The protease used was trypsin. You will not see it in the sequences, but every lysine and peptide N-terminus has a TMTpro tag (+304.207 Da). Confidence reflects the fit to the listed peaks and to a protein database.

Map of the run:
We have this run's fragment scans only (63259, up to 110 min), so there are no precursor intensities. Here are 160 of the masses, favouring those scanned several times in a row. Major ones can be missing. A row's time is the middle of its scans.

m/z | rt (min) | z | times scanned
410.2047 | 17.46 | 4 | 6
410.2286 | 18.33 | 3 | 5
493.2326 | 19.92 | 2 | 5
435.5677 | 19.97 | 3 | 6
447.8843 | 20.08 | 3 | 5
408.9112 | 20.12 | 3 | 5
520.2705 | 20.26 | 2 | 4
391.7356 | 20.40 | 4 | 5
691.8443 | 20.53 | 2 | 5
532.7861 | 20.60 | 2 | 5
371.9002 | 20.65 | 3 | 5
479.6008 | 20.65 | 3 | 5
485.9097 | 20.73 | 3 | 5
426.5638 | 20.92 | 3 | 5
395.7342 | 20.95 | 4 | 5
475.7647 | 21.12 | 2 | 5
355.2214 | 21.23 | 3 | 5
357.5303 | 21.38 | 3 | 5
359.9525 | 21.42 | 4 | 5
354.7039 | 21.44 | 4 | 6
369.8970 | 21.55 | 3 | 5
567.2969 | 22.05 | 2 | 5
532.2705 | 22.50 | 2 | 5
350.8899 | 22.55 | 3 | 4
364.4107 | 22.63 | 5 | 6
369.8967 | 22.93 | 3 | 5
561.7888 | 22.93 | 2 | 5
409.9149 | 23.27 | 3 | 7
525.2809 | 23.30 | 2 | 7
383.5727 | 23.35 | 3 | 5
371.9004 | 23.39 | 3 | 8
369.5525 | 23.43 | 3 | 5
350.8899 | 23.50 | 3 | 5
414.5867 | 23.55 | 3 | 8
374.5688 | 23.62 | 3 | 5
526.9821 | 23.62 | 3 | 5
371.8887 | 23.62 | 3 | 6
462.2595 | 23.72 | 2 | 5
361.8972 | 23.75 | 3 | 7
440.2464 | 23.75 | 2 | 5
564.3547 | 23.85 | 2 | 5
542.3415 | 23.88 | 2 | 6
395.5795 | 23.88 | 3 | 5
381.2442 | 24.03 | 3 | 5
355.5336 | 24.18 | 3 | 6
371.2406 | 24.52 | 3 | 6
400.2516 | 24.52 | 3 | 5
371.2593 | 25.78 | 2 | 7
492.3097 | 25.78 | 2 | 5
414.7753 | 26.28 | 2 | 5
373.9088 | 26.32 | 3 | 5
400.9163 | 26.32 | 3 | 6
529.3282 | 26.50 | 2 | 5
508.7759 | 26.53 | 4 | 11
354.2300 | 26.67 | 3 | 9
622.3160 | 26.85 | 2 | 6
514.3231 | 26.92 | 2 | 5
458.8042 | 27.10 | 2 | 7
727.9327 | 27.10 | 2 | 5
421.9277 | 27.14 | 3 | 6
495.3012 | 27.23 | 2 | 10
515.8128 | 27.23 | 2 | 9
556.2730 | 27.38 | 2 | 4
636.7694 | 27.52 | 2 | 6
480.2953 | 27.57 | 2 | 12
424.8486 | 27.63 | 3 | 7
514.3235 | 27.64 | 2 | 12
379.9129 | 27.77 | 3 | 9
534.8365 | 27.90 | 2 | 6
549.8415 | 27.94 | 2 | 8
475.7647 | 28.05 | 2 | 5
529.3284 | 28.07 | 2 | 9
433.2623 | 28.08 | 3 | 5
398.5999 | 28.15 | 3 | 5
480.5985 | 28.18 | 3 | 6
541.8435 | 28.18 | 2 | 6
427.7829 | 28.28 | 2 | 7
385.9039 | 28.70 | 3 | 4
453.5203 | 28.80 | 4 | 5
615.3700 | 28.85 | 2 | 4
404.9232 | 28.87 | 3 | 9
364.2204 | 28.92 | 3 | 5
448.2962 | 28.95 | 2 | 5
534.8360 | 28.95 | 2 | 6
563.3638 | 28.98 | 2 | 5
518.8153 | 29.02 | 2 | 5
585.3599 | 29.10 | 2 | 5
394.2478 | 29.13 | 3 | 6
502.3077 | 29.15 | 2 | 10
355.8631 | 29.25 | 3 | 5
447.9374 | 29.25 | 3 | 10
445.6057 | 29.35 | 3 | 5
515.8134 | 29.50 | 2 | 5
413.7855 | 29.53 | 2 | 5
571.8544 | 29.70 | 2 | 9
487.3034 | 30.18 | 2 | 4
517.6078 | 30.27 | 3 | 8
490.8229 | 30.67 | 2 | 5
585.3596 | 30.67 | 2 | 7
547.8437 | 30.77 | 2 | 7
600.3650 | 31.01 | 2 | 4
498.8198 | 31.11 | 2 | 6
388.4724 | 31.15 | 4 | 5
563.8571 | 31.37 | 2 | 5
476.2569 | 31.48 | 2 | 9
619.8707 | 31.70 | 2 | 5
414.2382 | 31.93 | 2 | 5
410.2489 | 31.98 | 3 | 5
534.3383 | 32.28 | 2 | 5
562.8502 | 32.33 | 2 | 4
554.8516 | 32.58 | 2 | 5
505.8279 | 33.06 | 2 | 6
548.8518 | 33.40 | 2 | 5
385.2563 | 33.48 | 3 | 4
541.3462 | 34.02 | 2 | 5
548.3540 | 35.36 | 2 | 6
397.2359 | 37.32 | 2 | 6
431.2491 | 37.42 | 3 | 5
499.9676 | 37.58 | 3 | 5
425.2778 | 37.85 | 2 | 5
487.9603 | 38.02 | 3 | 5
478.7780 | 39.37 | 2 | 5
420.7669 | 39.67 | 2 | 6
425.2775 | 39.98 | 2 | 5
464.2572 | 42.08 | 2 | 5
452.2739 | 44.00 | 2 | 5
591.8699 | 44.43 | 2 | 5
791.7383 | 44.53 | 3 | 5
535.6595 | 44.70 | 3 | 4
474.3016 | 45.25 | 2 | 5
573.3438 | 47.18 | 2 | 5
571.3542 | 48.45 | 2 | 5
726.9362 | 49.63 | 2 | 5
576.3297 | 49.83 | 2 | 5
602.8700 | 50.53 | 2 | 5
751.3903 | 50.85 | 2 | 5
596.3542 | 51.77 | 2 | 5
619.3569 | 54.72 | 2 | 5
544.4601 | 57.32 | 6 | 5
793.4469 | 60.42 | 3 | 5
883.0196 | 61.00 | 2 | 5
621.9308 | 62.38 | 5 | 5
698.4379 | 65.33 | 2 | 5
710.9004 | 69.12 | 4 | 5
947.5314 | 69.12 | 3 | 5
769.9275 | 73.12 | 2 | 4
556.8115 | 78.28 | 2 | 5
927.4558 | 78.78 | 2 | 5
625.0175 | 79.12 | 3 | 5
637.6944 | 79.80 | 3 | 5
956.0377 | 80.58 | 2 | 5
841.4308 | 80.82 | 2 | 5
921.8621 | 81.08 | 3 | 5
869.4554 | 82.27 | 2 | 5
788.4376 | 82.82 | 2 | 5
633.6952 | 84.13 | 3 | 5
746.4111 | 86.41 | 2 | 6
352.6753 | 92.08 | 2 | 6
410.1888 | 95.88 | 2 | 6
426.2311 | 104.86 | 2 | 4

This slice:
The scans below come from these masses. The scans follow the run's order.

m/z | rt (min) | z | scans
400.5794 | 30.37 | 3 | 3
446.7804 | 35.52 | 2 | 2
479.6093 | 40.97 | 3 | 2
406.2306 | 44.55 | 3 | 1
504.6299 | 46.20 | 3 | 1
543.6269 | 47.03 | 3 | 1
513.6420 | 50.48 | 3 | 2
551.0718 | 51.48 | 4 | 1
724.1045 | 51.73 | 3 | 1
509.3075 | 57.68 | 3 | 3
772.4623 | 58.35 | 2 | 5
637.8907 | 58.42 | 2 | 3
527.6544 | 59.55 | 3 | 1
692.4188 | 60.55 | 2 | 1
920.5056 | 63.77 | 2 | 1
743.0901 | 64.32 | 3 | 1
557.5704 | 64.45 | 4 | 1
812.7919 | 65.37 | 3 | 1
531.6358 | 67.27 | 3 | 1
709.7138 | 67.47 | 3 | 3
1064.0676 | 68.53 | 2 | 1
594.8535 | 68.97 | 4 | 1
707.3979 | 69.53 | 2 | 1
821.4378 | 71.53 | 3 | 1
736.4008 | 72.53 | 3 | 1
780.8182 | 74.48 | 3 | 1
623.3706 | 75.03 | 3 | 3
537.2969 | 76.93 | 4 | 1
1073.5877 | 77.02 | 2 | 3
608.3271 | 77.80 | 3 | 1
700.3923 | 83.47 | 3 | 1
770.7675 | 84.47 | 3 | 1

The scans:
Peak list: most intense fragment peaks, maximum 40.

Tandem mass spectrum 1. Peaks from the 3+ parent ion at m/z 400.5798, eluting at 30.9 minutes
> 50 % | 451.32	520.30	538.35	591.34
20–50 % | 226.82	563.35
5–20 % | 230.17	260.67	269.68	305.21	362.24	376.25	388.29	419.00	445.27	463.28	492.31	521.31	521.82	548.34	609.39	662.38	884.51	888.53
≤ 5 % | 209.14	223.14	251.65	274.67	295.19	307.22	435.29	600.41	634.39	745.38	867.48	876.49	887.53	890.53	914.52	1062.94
Possible peptides: {"GTGAASK": "99%"}
Peak annotations:
* 260.67 = y2-H2O 2+
* 269.68 = y2 2+
* 305.21 = tag ion
* 362.24 = b1
* 435.29 = a2
* 445.27 = b2-H2O
* 451.32 = y1
* 463.28 = b2
* 492.31 = a3
* 520.30 = b3
* 538.35 = y2
* 563.35 = a4
* 591.34 = b4
* 609.39 = y3
* 634.39 = a5
* 662.38 = b5

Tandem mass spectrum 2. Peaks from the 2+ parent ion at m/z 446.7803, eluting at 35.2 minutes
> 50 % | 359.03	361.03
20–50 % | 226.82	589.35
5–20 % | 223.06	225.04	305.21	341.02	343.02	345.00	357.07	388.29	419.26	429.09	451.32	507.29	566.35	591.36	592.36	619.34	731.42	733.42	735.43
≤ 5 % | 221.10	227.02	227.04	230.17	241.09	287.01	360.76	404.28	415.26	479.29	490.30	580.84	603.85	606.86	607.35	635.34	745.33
Possible peptides: unknown

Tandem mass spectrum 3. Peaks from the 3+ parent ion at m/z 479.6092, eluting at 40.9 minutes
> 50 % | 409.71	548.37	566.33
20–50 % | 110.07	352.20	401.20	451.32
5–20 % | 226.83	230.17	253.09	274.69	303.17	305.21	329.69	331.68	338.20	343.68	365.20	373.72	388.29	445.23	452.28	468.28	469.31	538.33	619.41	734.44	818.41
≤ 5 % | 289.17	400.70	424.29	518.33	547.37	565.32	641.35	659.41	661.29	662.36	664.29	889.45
Possible peptides: {"FNHDAPK": "99%"}
Peak annotations:
* 110.07 = immonium H
* 253.09 = HD internal
* 274.69 = y2 2+
* 305.21 = tag ion
* 343.68 = b3-NH3 2+
* 352.20 = b3 2+
* 400.70 = b4-H2O 2+
* 401.20 = b4-NH3 2+
* 409.71 = b4 2+
* 424.29 = a1
* 445.23 = b5 2+
* 451.32 = y1
* 452.28 = b1
* 538.33 = a2
* 548.37 = y2
* 566.33 = b2
* 619.41 = y3
* 734.44 = y4
* 818.41 = b4
* 889.45 = b5

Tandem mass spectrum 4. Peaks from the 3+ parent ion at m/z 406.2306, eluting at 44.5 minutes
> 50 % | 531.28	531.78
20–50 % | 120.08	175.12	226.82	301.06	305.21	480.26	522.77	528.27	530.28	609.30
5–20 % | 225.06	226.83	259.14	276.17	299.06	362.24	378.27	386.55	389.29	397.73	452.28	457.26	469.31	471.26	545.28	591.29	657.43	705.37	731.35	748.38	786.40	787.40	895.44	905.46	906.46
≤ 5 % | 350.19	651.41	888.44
Possible peptides: {"FREGFTR": "95%"}
Peak annotations:
* 120.08 = immonium F
* 175.12 = y1
* 259.14 = y2-NH3
* 276.17 = y2
* 305.21 = tag ion
* 397.73 = b4 2+
* 452.28 = b1
* 471.26 = b5 2+
* 480.26 = y4
* 591.29 = y5-H2O
* 609.30 = y5
* 748.38 = y6-NH3

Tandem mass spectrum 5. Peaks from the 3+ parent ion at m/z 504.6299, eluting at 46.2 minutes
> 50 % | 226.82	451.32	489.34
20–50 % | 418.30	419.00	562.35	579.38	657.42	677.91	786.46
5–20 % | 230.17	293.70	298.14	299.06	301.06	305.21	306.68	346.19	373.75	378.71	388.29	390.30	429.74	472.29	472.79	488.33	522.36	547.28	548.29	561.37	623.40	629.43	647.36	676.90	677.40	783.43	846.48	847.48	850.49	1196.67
Possible peptides: {"IAPAEM[Oxidation]QK": "99%"}
Peak annotations:
* 298.14 = PAE internal
* 305.21 = tag ion
* 390.30 = a1
* 418.30 = b1
* 451.32 = y1
* 489.34 = b2
* 561.37 = y2-H2O
* 562.35 = y2-NH3
* 579.38 = y2
* 629.43 = a4
* 657.42 = b4
* 786.46 = b5

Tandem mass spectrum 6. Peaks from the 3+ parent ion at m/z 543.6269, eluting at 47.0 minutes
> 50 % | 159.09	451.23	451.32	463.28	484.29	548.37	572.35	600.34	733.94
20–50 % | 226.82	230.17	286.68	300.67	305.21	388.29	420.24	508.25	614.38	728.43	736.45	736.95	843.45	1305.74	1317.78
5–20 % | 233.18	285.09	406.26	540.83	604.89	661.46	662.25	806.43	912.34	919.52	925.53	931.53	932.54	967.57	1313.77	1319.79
Possible peptides: {"TGHWDNYK": "99%"}
Peak annotations:
* 159.09 = immonium W
* 300.67 = b3 2+
* 305.21 = tag ion
* 406.26 = b1
* 451.23 = b5 2+
* 451.32 = y1
* 463.28 = b2
* 508.25 = b6 2+
* 572.35 = a3
* 600.34 = b3
* 614.38 = y2
* 728.43 = y3
* 843.45 = y4

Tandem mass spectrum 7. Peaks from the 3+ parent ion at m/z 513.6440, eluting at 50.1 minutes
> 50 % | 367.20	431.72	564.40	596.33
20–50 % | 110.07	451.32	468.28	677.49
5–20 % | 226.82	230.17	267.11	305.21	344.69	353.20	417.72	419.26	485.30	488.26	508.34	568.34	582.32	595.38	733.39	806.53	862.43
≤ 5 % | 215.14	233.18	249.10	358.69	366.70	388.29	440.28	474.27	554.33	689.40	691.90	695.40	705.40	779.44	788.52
Possible peptides: {"YQHEILK": "99%"}
Peak annotations:
* 110.07 = immonium H
* 249.10 = HE-H2O internal
* 267.11 = HE internal
* 305.21 = tag ion
* 358.69 = b3-NH3 2+
* 367.20 = b3 2+
* 431.72 = b4 2+
* 440.28 = a1
* 451.32 = y1
* 468.28 = b1
* 488.26 = b5 2+
* 564.40 = y2
* 568.34 = a2
* 596.33 = b2
* 677.49 = y3
* 705.40 = a3
* 733.39 = b3
* 788.52 = y4-H2O
* 806.53 = y4
* 862.43 = b4

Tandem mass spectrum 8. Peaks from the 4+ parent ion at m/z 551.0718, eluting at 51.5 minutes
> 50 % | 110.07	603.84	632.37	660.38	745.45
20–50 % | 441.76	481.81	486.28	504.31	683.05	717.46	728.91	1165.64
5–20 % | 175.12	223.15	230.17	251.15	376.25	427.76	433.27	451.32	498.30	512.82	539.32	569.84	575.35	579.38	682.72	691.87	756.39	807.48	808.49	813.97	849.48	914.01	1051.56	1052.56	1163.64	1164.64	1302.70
Possible peptides: {"AGAAGLHIEDQVGAKR": "99%"}
Peak annotations:
* 110.07 = immonium H
* 175.12 = y1
* 223.15 = LH-CO internal
* 251.15 = LH internal
* 376.25 = b1
* 433.27 = b2
* 441.76 = b7 2+
* 481.81 = y6 2+
* 486.28 = y10 3+
* 498.30 = b8 2+
* 504.31 = b3
* 539.32 = y7 2+
* 575.35 = b4
* 603.84 = y8 2+
* 632.37 = b5
* 660.38 = y9 2+
* 717.46 = a6
* 728.91 = y10 2+
* 745.45 = b6
* 813.97 = y12 2+
* 849.48 = y13 2+

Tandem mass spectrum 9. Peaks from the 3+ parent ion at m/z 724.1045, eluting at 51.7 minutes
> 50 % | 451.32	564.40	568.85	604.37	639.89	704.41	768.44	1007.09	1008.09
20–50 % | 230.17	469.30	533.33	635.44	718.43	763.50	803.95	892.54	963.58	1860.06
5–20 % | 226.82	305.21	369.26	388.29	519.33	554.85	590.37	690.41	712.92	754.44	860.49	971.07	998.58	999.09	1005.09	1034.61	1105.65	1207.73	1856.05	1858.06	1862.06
Possible peptides: {"KAEQAAAEQALK": "99%"}
Peak annotations:
* 305.21 = tag ion
* 369.26 = b1 2+
* 451.32 = y1
* 469.30 = b3 2+
* 533.33 = b4 2+
* 564.40 = y2
* 568.85 = b5 2+
* 604.37 = b6 2+
* 635.44 = y3
* 639.89 = b7 2+
* 704.41 = b8 2+
* 718.43 = p-NH3 3+
* 763.50 = y4
* 768.44 = b9 2+
* 803.95 = b10 2+
* 860.49 = b11 2+
* 892.54 = y5
* 963.58 = y6
* 1034.61 = y7
* 1105.65 = y8
* 1207.73 = b6

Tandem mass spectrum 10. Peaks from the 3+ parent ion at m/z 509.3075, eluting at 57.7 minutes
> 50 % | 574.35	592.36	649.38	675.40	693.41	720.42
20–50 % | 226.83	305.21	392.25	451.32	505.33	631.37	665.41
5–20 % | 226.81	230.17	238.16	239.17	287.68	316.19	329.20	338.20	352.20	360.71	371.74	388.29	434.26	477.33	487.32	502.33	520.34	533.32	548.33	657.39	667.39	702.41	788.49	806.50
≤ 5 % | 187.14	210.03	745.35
Possible peptides: {"SISTIAES[Dehydrated]K": "90%"}
Peak annotations:
* 305.21 = tag ion
* 316.19 = y3-H2O 2+
* 352.20 = y4-NH3 2+
* 360.71 = y4 2+
* 392.25 = b1
* 451.32 = y1
* 477.33 = a2
* 487.32 = b2-H2O
* 502.33 = y2-H2O
* 505.33 = b2
* 520.34 = y2
* 574.35 = b3-H2O
* 592.36 = b3
* 631.37 = y3-H2O
* 649.38 = y3
* 665.41 = a4
* 675.40 = b4-H2O
* 693.41 = b4
* 702.41 = y4-H2O
* 720.42 = y4
* 788.49 = b5-H2O
* 806.50 = b5

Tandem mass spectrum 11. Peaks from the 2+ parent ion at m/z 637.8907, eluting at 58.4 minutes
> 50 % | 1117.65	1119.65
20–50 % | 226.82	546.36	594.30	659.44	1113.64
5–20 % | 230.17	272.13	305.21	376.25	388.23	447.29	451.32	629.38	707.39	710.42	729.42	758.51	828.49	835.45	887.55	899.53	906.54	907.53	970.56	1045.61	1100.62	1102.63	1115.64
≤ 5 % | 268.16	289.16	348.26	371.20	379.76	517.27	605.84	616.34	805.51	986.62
Possible peptides: {"AAVLVEVNR": "99%"}
Peak annotations:
* 272.13 = y2-NH3
* 289.16 = y2
* 305.21 = tag ion
* 348.26 = a1
* 371.20 = y3-NH3
* 376.25 = b1
* 388.23 = y3
* 447.29 = b2
* 517.27 = y4
* 546.36 = b3
* 616.34 = y5
* 629.38 = p-NH3 2+
* 659.44 = b4
* 729.42 = y6
* 758.51 = b5
* 828.49 = y7
* 887.55 = b6
* 899.53 = y8
* 986.62 = b7

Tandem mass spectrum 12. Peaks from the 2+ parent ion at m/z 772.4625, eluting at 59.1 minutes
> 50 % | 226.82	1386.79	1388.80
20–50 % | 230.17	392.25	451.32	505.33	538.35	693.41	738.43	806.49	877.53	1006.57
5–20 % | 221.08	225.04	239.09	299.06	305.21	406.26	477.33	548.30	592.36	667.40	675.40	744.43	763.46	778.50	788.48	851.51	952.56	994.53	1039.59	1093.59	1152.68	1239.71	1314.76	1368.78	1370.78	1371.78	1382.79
Relative to scan 10, the neutral mass is about 18.01 Da heavier. Shared peaks include scan 10's b1, b2, b3, b4, b5 and y1. Moved by the same mass: scan 10's y2 to 538.35, y3 to 667.40, y4 to 738.43.
Possible peptides: {"SISTIAESK": "99%"}
Peak annotations:
* 305.21 = tag ion
* 392.25 = b1
* 451.32 = y1
* 477.33 = a2
* 505.33 = b2
* 538.35 = y2
* 592.36 = b3
* 667.40 = y3
* 675.40 = b4-H2O
* 693.41 = b4
* 738.43 = y4
* 763.46 = p-H2O 2+
* 778.50 = a5
* 788.48 = b5-H2O
* 806.49 = b5
* 851.51 = y5
* 877.53 = b6
* 952.56 = y6
* 1006.57 = b7
* 1039.59 = y7
* 1152.68 = y8

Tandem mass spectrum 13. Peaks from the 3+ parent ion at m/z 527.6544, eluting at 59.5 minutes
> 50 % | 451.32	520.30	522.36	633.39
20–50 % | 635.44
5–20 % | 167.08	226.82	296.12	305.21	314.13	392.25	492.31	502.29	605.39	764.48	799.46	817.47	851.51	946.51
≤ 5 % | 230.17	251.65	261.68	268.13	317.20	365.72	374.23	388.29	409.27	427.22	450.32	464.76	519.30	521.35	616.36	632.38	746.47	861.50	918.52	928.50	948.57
Possible peptides: {"SQLPSELAK": "99%"}
Peak annotations:
* 261.68 = y2 2+
* 296.12 = PSE-H2O internal
* 305.21 = tag ion
* 314.13 = PSE internal
* 374.23 = y4-NH3 2+
* 392.25 = b1
* 427.22 = LPSE internal
* 451.32 = y1
* 492.31 = a2
* 502.29 = b2-H2O
* 520.30 = b2
* 522.36 = y2
* 605.39 = a3
* 616.36 = b3-NH3
* 633.39 = b3
* 635.44 = y3
* 746.47 = y4-H2O
* 764.48 = y4
* 799.46 = b5-H2O
* 817.47 = b5
* 851.51 = y5
* 918.52 = a6
* 928.50 = b6-H2O
* 946.51 = b6
* 948.57 = y6

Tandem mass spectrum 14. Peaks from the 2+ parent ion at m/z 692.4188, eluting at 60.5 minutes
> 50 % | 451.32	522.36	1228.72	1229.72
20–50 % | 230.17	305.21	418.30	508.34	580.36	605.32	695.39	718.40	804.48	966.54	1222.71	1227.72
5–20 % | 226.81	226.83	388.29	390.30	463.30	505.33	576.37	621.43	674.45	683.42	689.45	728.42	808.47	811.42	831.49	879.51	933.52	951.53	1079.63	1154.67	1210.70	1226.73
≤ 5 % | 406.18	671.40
Possible peptides: {"ISALDEK": "99%"}
Peak annotations:
* 305.21 = tag ion
* 390.30 = a1
* 418.30 = b1
* 451.32 = y1
* 505.33 = b2
* 576.37 = b3
* 580.36 = y2
* 683.42 = p-H2O 2+
* 689.45 = b4
* 695.39 = y3
* 804.48 = b5
* 808.47 = y4
* 879.51 = y5
* 933.52 = b6
* 966.54 = y6
Further peaks fit a co-eluting peptide: GDGAILTATQNGYGK, 3+, precursor 692.05. Ions: y2 508.34, b4 605.32, y3 671.40, b5 718.40, y4 728.42, b6 831.49

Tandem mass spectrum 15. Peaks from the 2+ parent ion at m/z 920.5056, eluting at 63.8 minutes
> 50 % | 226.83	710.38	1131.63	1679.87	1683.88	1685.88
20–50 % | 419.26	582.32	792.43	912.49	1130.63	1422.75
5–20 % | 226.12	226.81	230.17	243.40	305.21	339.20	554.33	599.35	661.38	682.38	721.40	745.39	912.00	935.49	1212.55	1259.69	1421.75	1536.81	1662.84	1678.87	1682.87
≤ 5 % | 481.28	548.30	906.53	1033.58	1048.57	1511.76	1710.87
Possible peptides: {"NYQPQIAAQALYR": "99%"}
Peak annotations:
* 305.21 = tag ion
* 339.20 = PQI internal
* 419.26 = b1
* 481.28 = PQIAA internal
* 554.33 = a2
* 582.32 = b2
* 682.38 = a3
* 710.38 = b3
* 721.40 = y6
* 792.43 = y7
* 912.00 = p-NH3 2+
* 935.49 = b5
* 1033.58 = y9
* 1048.57 = b6
* 1130.63 = y10
* 1421.75 = y12

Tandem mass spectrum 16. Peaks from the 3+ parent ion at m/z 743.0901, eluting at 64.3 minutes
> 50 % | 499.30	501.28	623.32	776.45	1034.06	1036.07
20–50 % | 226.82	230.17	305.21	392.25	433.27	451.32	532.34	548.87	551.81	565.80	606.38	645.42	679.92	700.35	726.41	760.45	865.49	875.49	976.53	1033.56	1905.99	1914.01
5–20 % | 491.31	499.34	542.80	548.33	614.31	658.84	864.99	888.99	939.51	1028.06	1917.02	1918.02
Possible peptides: {"SVGLDVYEKEPLNR": "90%"}
Peak annotations:
* 305.21 = tag ion
* 392.25 = b1
* 491.31 = b2
* 499.30 = y4
* 548.33 = b3
* 726.41 = y9 2+
* 776.45 = b5
* 864.99 = b10 2+
* 865.49 = b10 2+ iso1

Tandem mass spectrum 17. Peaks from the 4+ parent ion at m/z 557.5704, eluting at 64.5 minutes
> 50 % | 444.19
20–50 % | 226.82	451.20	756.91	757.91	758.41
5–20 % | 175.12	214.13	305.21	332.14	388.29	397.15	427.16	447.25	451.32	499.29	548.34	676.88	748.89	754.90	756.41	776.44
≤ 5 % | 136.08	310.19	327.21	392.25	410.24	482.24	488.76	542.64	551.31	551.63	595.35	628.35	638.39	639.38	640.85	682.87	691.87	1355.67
Same neutral mass as scan 16, at another charge and at about the same time. Recurring here: scan 16's b1, b3, b5 and y4.
Possible peptides: {"SVGLDVYEKEPLNR": "90%"}
Peak annotations:
* 136.08 = immonium Y
* 175.12 = y1
* 305.21 = tag ion
* 392.25 = b1
* 499.29 = y4
* 548.34 = b3
* 595.35 = y7 2+
* 628.35 = y5
* 676.88 = y8 2+
* 776.44 = b5

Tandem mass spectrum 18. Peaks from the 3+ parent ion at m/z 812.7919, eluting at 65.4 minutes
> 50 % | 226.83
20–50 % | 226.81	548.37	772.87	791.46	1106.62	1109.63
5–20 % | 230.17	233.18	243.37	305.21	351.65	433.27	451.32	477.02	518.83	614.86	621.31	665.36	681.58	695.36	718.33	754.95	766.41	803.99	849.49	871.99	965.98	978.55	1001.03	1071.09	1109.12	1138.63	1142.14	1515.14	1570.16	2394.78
Possible peptides: {"QFDAVLSDEKM[Oxidation]PK": "99%"}
Peak annotations:
* 305.21 = tag ion
* 433.27 = b1
* 451.32 = y1
* 548.37 = y2
* 695.36 = b3
* 766.41 = b4
* 791.46 = p-CH4SO 3+
* 978.55 = b6

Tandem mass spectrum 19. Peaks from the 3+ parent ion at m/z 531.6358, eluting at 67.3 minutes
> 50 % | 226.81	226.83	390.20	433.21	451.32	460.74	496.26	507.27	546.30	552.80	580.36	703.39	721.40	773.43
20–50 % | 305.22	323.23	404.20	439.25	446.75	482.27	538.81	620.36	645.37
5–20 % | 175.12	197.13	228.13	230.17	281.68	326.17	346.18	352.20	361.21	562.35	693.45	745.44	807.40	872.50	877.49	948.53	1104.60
Possible peptides: {"SDLTVGAVLSGNR": "99%"}
Peak annotations:
* 175.12 = y1
* 228.13 = VGA internal
* 305.22 = tag ion
* 346.18 = y3
* 433.21 = y4
* 507.27 = b2
* 546.30 = y5
* 620.36 = b3
* 645.37 = y6
* 703.39 = b4-H2O
* 721.40 = b4
* 773.43 = y8
* 872.50 = y9
* 877.49 = b6
* 948.53 = b7

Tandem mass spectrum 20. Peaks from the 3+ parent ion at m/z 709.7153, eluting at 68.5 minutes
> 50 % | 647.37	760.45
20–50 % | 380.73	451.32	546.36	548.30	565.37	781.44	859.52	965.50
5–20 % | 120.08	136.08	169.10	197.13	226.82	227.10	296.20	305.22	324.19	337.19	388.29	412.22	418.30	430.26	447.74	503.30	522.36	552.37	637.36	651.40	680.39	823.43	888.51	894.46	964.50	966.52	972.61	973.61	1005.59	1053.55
Possible peptides: {"IQPSGTFYDYEAK": "99%"}
Peak annotations:
* 120.08 = immonium F
* 136.08 = immonium Y
* 305.22 = tag ion
* 418.30 = b1
* 451.32 = y1
* 522.36 = y2
* 546.36 = b2
* 651.40 = y3
* 888.51 = b6
Further peaks fit a co-eluting peptide: GADVLVLTSGQTDNK, 3+, precursor 709.41. Ions: b3 548.30, y2 565.37, b4 647.37, y3 680.39, b5 760.45, y4 781.44, b6 859.52, y6 966.52, b7 972.61, y7 1053.55

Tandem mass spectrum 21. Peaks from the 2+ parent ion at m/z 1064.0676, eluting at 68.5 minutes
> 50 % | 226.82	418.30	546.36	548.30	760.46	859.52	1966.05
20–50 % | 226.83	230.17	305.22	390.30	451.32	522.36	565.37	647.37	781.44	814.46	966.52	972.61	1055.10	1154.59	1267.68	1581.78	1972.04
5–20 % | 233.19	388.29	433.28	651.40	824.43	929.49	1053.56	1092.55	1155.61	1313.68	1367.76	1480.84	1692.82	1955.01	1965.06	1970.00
The same neutral mass as scan 20, in a different charge state and at about the same time. Shared peaks include that scan's b1, b2, y1, y2 and y3.
Possible peptides: {"IQPSGTFYDYEAK": "99%"}
Peak annotations:
* 305.22 = tag ion
* 390.30 = a1
* 418.30 = b1
* 451.32 = y1
* 522.36 = y2
* 546.36 = b2
* 651.40 = y3
* 814.46 = y4
* 929.49 = y5
* 1092.55 = y6
* 1313.68 = b9
* 1581.78 = y11
* 1692.82 = y12-NH3
Further peaks fit a co-eluting peptide: GADVLVLTSGQTDNK, 2+, precursor 1063.60. Ions: b2 433.28, b3 548.30, y2 565.37, b4 647.37, b5 760.46, y4 781.44, b6 859.52, y6 966.52, b7 972.61, y8 1154.59, y9 1267.68

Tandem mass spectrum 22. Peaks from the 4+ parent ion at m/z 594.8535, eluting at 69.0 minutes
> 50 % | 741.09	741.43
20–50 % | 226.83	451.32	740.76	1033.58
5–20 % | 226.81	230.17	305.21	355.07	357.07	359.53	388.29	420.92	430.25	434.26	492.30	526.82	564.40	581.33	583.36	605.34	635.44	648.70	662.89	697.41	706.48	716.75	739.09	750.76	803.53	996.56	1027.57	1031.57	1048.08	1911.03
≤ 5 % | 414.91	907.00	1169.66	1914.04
Possible peptides: no reliable match

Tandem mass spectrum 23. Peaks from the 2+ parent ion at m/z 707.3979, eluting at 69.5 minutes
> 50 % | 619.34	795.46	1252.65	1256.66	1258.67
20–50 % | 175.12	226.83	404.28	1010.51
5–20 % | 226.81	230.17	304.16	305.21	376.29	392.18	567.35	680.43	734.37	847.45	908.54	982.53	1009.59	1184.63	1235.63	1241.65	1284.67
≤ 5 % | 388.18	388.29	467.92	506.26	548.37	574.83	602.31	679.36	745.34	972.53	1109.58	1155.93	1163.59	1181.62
Possible peptides: {"VYLDLTTER": "99%"}
Peak annotations:
* 175.12 = y1
* 304.16 = y2
* 305.21 = tag ion
* 376.29 = a1
* 388.18 = y3-NH3
* 392.18 = YLD internal
* 404.28 = b1
* 506.26 = y4
* 567.35 = b2
* 602.31 = y5-NH3
* 619.34 = y5
* 680.43 = b3
* 734.37 = y6
* 795.46 = b4
* 847.45 = y7
* 908.54 = b5
* 1009.59 = b6
* 1010.51 = y8

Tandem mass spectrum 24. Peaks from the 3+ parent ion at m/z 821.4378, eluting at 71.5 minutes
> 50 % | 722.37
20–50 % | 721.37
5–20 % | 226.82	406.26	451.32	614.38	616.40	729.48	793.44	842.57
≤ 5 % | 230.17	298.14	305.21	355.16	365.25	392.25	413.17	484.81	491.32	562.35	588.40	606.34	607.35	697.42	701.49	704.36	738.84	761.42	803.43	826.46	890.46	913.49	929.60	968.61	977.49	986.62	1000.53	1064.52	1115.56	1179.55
Possible peptides: {"TPLIISGPAEDSSEM[Oxidation]YK": "99%"}
Peak annotations:
* 298.14 = PAE internal
* 305.21 = tag ion
* 355.16 = GPAE internal
* 406.26 = b1
* 413.17 = PAED internal
* 451.32 = y1
* 588.40 = a3
* 614.38 = y2
* 616.40 = b3
* 697.42 = y3-CH4SO
* 701.49 = a4
* 729.48 = b4
* 738.84 = y10 2+
* 761.42 = y3
* 826.46 = y4-CH4SO
* 842.57 = b5
* 890.46 = y4
* 913.49 = y5-CH4SO
* 929.60 = b6
* 968.61 = b7-H2O
* 977.49 = y5
* 986.62 = b7
* 1000.53 = y6-CH4SO
* 1064.52 = y6
* 1115.56 = y7-CH4SO
* 1179.55 = y7

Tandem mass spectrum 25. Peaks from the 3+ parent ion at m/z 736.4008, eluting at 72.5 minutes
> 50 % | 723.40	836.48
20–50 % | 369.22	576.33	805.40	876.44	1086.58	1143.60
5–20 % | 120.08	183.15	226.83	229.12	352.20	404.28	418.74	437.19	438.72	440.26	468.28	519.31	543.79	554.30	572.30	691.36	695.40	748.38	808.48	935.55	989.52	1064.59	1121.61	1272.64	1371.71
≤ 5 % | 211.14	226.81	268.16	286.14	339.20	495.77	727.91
Possible peptides: {"VDGFIVEGPLAGGHNAPPR": "99%"}
Peak annotations:
* 120.08 = immonium F
* 183.15 = PL-CO internal
* 211.14 = PL internal
* 229.12 = VE internal
* 268.16 = GPL internal
* 286.14 = VEG internal
* 339.20 = GPLA internal
* 352.20 = y3-NH3
* 369.22 = y3
* 404.28 = b1
* 438.72 = y9 2+
* 440.26 = y4
* 519.31 = b2
* 543.79 = y11 2+
* 554.30 = y5
* 572.30 = y12 2+
* 576.33 = b3
* 691.36 = y6
* 695.40 = a4
* 723.40 = b4
* 748.38 = y7
* 805.40 = y8
* 808.48 = a5
* 836.48 = b5
* 876.44 = y9
* 935.55 = b6
* 989.52 = y10
* 1064.59 = b7
* 1086.58 = y11
* 1121.61 = b8
* 1143.60 = y12
* 1272.64 = y13
* 1371.71 = y14

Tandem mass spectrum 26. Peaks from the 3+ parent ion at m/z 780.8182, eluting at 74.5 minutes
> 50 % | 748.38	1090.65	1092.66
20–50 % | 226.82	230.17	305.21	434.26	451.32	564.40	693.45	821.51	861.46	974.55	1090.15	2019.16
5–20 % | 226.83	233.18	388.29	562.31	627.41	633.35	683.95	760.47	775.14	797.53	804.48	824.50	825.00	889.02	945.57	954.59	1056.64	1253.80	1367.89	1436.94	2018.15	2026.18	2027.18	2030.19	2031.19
Possible peptides: {"EQADLLLKQELK": "99%"}
Peak annotations:
* 305.21 = tag ion
* 434.26 = b1
* 451.32 = y1
* 562.31 = b2
* 564.40 = y2
* 627.41 = y5 2+
* 633.35 = b3
* 683.95 = y6 2+
* 693.45 = y3
* 748.38 = b4
* 760.47 = b8 2+
* 775.14 = p-NH3 3+
* 804.48 = y4-NH3
* 821.51 = y4
* 824.50 = b9 2+
* 825.00 = b9 2+ iso1
* 861.46 = b5
* 889.02 = b10 2+
* 945.57 = b11 2+
* 974.55 = b6
* 1253.80 = y5

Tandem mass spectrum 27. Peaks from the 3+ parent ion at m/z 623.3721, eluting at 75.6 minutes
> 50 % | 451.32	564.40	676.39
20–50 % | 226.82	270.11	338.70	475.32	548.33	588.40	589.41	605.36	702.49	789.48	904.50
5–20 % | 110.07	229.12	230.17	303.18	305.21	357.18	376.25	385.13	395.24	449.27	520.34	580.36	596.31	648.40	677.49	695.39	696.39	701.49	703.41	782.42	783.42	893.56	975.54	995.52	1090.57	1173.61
Possible peptides: {"SGVGAIDADTLLK": "99%"}
Peak annotations:
* 229.12 = ID internal
* 305.21 = tag ion
* 357.18 = GAID internal
* 449.27 = b2
* 451.32 = y1
* 520.34 = a3
* 548.33 = b3
* 564.40 = y2
* 605.36 = b4
* 648.40 = a5
* 676.39 = b5
* 677.49 = y3
* 789.48 = b6
* 893.56 = y5
* 904.50 = b7
* 975.54 = b8
* 1090.57 = b9
* 1173.61 = b10-H2O
Further peaks fit a co-eluting peptide: AVLLPGDLSDEK, 3+, precursor 622.37. Ions: b2 475.32, y2 580.36, b3 588.40, y3 695.39, b4 701.49, y4 782.42

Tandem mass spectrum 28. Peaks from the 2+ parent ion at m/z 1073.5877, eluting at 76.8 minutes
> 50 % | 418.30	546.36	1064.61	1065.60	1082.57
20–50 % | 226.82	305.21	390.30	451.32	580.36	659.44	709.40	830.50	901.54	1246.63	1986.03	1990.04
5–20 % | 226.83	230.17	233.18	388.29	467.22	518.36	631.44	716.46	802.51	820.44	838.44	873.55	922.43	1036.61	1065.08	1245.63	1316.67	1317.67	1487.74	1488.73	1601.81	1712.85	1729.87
Possible peptides: {"IQIGNAYPFEEEK": "99%"}
Peak annotations:
* 305.21 = tag ion
* 390.30 = a1
* 418.30 = b1
* 451.32 = y1
* 518.36 = a2
* 546.36 = b2
* 580.36 = y2
* 631.44 = a3
* 659.44 = b3
* 709.40 = y3
* 716.46 = b4
* 802.51 = a5
* 820.44 = y4-H2O
* 830.50 = b5
* 838.44 = y4
* 873.55 = a6
* 901.54 = b6
* 1036.61 = a7
* 1064.61 = b7
* 1082.57 = y6
* 1245.63 = y7
* 1316.67 = y8
* 1317.67 = y8 iso1
* 1487.74 = y10
* 1488.73 = y10 iso1

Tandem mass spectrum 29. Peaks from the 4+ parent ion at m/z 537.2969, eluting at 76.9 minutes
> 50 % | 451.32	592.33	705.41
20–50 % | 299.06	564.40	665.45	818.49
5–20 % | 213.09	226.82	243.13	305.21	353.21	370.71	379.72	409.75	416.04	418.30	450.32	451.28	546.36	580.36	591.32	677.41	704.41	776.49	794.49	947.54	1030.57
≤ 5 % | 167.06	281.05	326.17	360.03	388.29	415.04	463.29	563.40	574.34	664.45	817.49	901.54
The same neutral mass as scan 28, at another charge and at about the same time. Shared peaks include scan 28's b1, b2, b6, y1 and y2.
Possible peptides: {"IQIGNAYPFEEEK": "90%"}
Peak annotations:
* 305.21 = tag ion
* 418.30 = b1
* 451.32 = y1
* 546.36 = b2
* 580.36 = y2
* 901.54 = b6
Further peaks fit a co-eluting peptide: SAELLETLK, 3+, precursor 538.00. Ions: b2 463.29, y2 564.40, b3 592.33, y3 665.45, b4 705.41, y4 794.49, b5 818.49, b6 947.54

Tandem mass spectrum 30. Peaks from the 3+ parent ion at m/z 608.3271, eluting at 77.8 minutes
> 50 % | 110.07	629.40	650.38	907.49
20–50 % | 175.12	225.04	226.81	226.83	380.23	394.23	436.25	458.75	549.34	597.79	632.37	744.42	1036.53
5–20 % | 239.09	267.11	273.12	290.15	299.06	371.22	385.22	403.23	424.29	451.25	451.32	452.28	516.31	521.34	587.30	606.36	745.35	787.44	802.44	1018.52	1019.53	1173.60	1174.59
Possible peptides: {"MLTHEYDLLIDR": "99%"}
Peak annotations:
* 110.07 = immonium H
* 175.12 = y1
* 267.11 = HE internal
* 273.12 = y2-NH3
* 290.15 = y2
* 385.22 = y3-H2O
* 394.23 = b4 2+
* 403.23 = y3
* 436.25 = b1
* 458.75 = b5 2+
* 516.31 = y4
* 521.34 = a2
* 549.34 = b2
* 587.30 = y9 2+
* 597.79 = b7 2+
* 629.40 = y5
* 632.37 = b3-H2O
* 650.38 = b3
* 744.42 = y6
* 787.44 = b4
* 907.49 = y7
* 1018.52 = y8-H2O
* 1019.53 = y8-H2O iso1
* 1036.53 = y8
* 1173.60 = y9
* 1174.59 = y9 iso1

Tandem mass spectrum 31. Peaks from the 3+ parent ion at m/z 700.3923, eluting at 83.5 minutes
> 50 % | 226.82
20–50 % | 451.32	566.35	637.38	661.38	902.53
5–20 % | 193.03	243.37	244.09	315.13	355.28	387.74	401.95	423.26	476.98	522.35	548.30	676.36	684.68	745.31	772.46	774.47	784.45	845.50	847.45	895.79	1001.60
Possible peptides: {"DQLIAGVQDAFADK": "99%"}
Peak annotations:
* 244.09 = QD internal
* 315.13 = QDA internal
* 451.32 = y1
* 548.30 = b2
* 566.35 = y2
* 637.38 = y3
* 661.38 = b3
* 774.47 = b4
* 784.45 = y4
* 845.50 = b5
* 902.53 = b6
* 1001.60 = b7

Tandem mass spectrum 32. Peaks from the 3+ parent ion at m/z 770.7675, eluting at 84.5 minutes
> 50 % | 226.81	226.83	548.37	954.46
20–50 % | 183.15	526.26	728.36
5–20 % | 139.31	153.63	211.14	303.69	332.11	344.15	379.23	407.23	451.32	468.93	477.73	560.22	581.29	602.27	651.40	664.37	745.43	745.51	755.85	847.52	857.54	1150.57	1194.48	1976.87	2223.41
Possible peptides: {"M[Oxidation]EFPEPVISIAVEPK": "99%"}
Peak annotations:
* 451.32 = y1
* 548.37 = y2
* 581.29 = b2
* 664.37 = b3-CH4SO
* 728.36 = b3
* 847.52 = y5
* 954.46 = b5
* 1150.57 = b7

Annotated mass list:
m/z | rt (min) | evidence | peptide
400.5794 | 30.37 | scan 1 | GTGAASK
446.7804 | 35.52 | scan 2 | unknown
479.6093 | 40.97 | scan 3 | FNHDAPK
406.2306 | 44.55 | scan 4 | FREGFTR
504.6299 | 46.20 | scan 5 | IAPAEM[Oxidation]QK
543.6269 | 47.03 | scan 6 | TGHWDNYK
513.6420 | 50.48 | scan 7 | YQHEILK
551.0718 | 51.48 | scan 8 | AGAAGLHIEDQVGAKR
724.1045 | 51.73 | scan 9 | KAEQAAAEQALK
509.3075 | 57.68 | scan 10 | SISTIAES[Dehydrated]K
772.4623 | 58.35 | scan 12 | SISTIAESK
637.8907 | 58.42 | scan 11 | AAVLVEVNR
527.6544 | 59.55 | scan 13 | SQLPSELAK
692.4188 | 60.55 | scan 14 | ISALDEK
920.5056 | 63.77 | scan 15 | NYQPQIAAQALYR
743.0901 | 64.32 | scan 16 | SVGLDVYEKEPLNR
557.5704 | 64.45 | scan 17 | SVGLDVYEKEPLNR
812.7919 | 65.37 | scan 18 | QFDAVLSDEKM[Oxidation]PK
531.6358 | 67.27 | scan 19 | SDLTVGAVLSGNR
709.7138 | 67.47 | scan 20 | IQPSGTFYDYEAK
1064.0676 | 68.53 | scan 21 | IQPSGTFYDYEAK
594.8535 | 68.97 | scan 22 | unknown
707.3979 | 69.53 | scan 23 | VYLDLTTER
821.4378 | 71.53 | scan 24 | TPLIISGPAEDSSEM[Oxidation]YK
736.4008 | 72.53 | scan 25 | VDGFIVEGPLAGGHNAPPR
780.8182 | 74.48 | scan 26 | EQADLLLKQELK
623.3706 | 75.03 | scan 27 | SGVGAIDADTLLK
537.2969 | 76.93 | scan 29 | IQIGNAYPFEEEK
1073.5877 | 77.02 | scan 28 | IQIGNAYPFEEEK
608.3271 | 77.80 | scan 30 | MLTHEYDLLIDR
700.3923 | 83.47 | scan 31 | DQLIAGVQDAFADK
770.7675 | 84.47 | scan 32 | M[Oxidation]EFPEPVISIAVEPK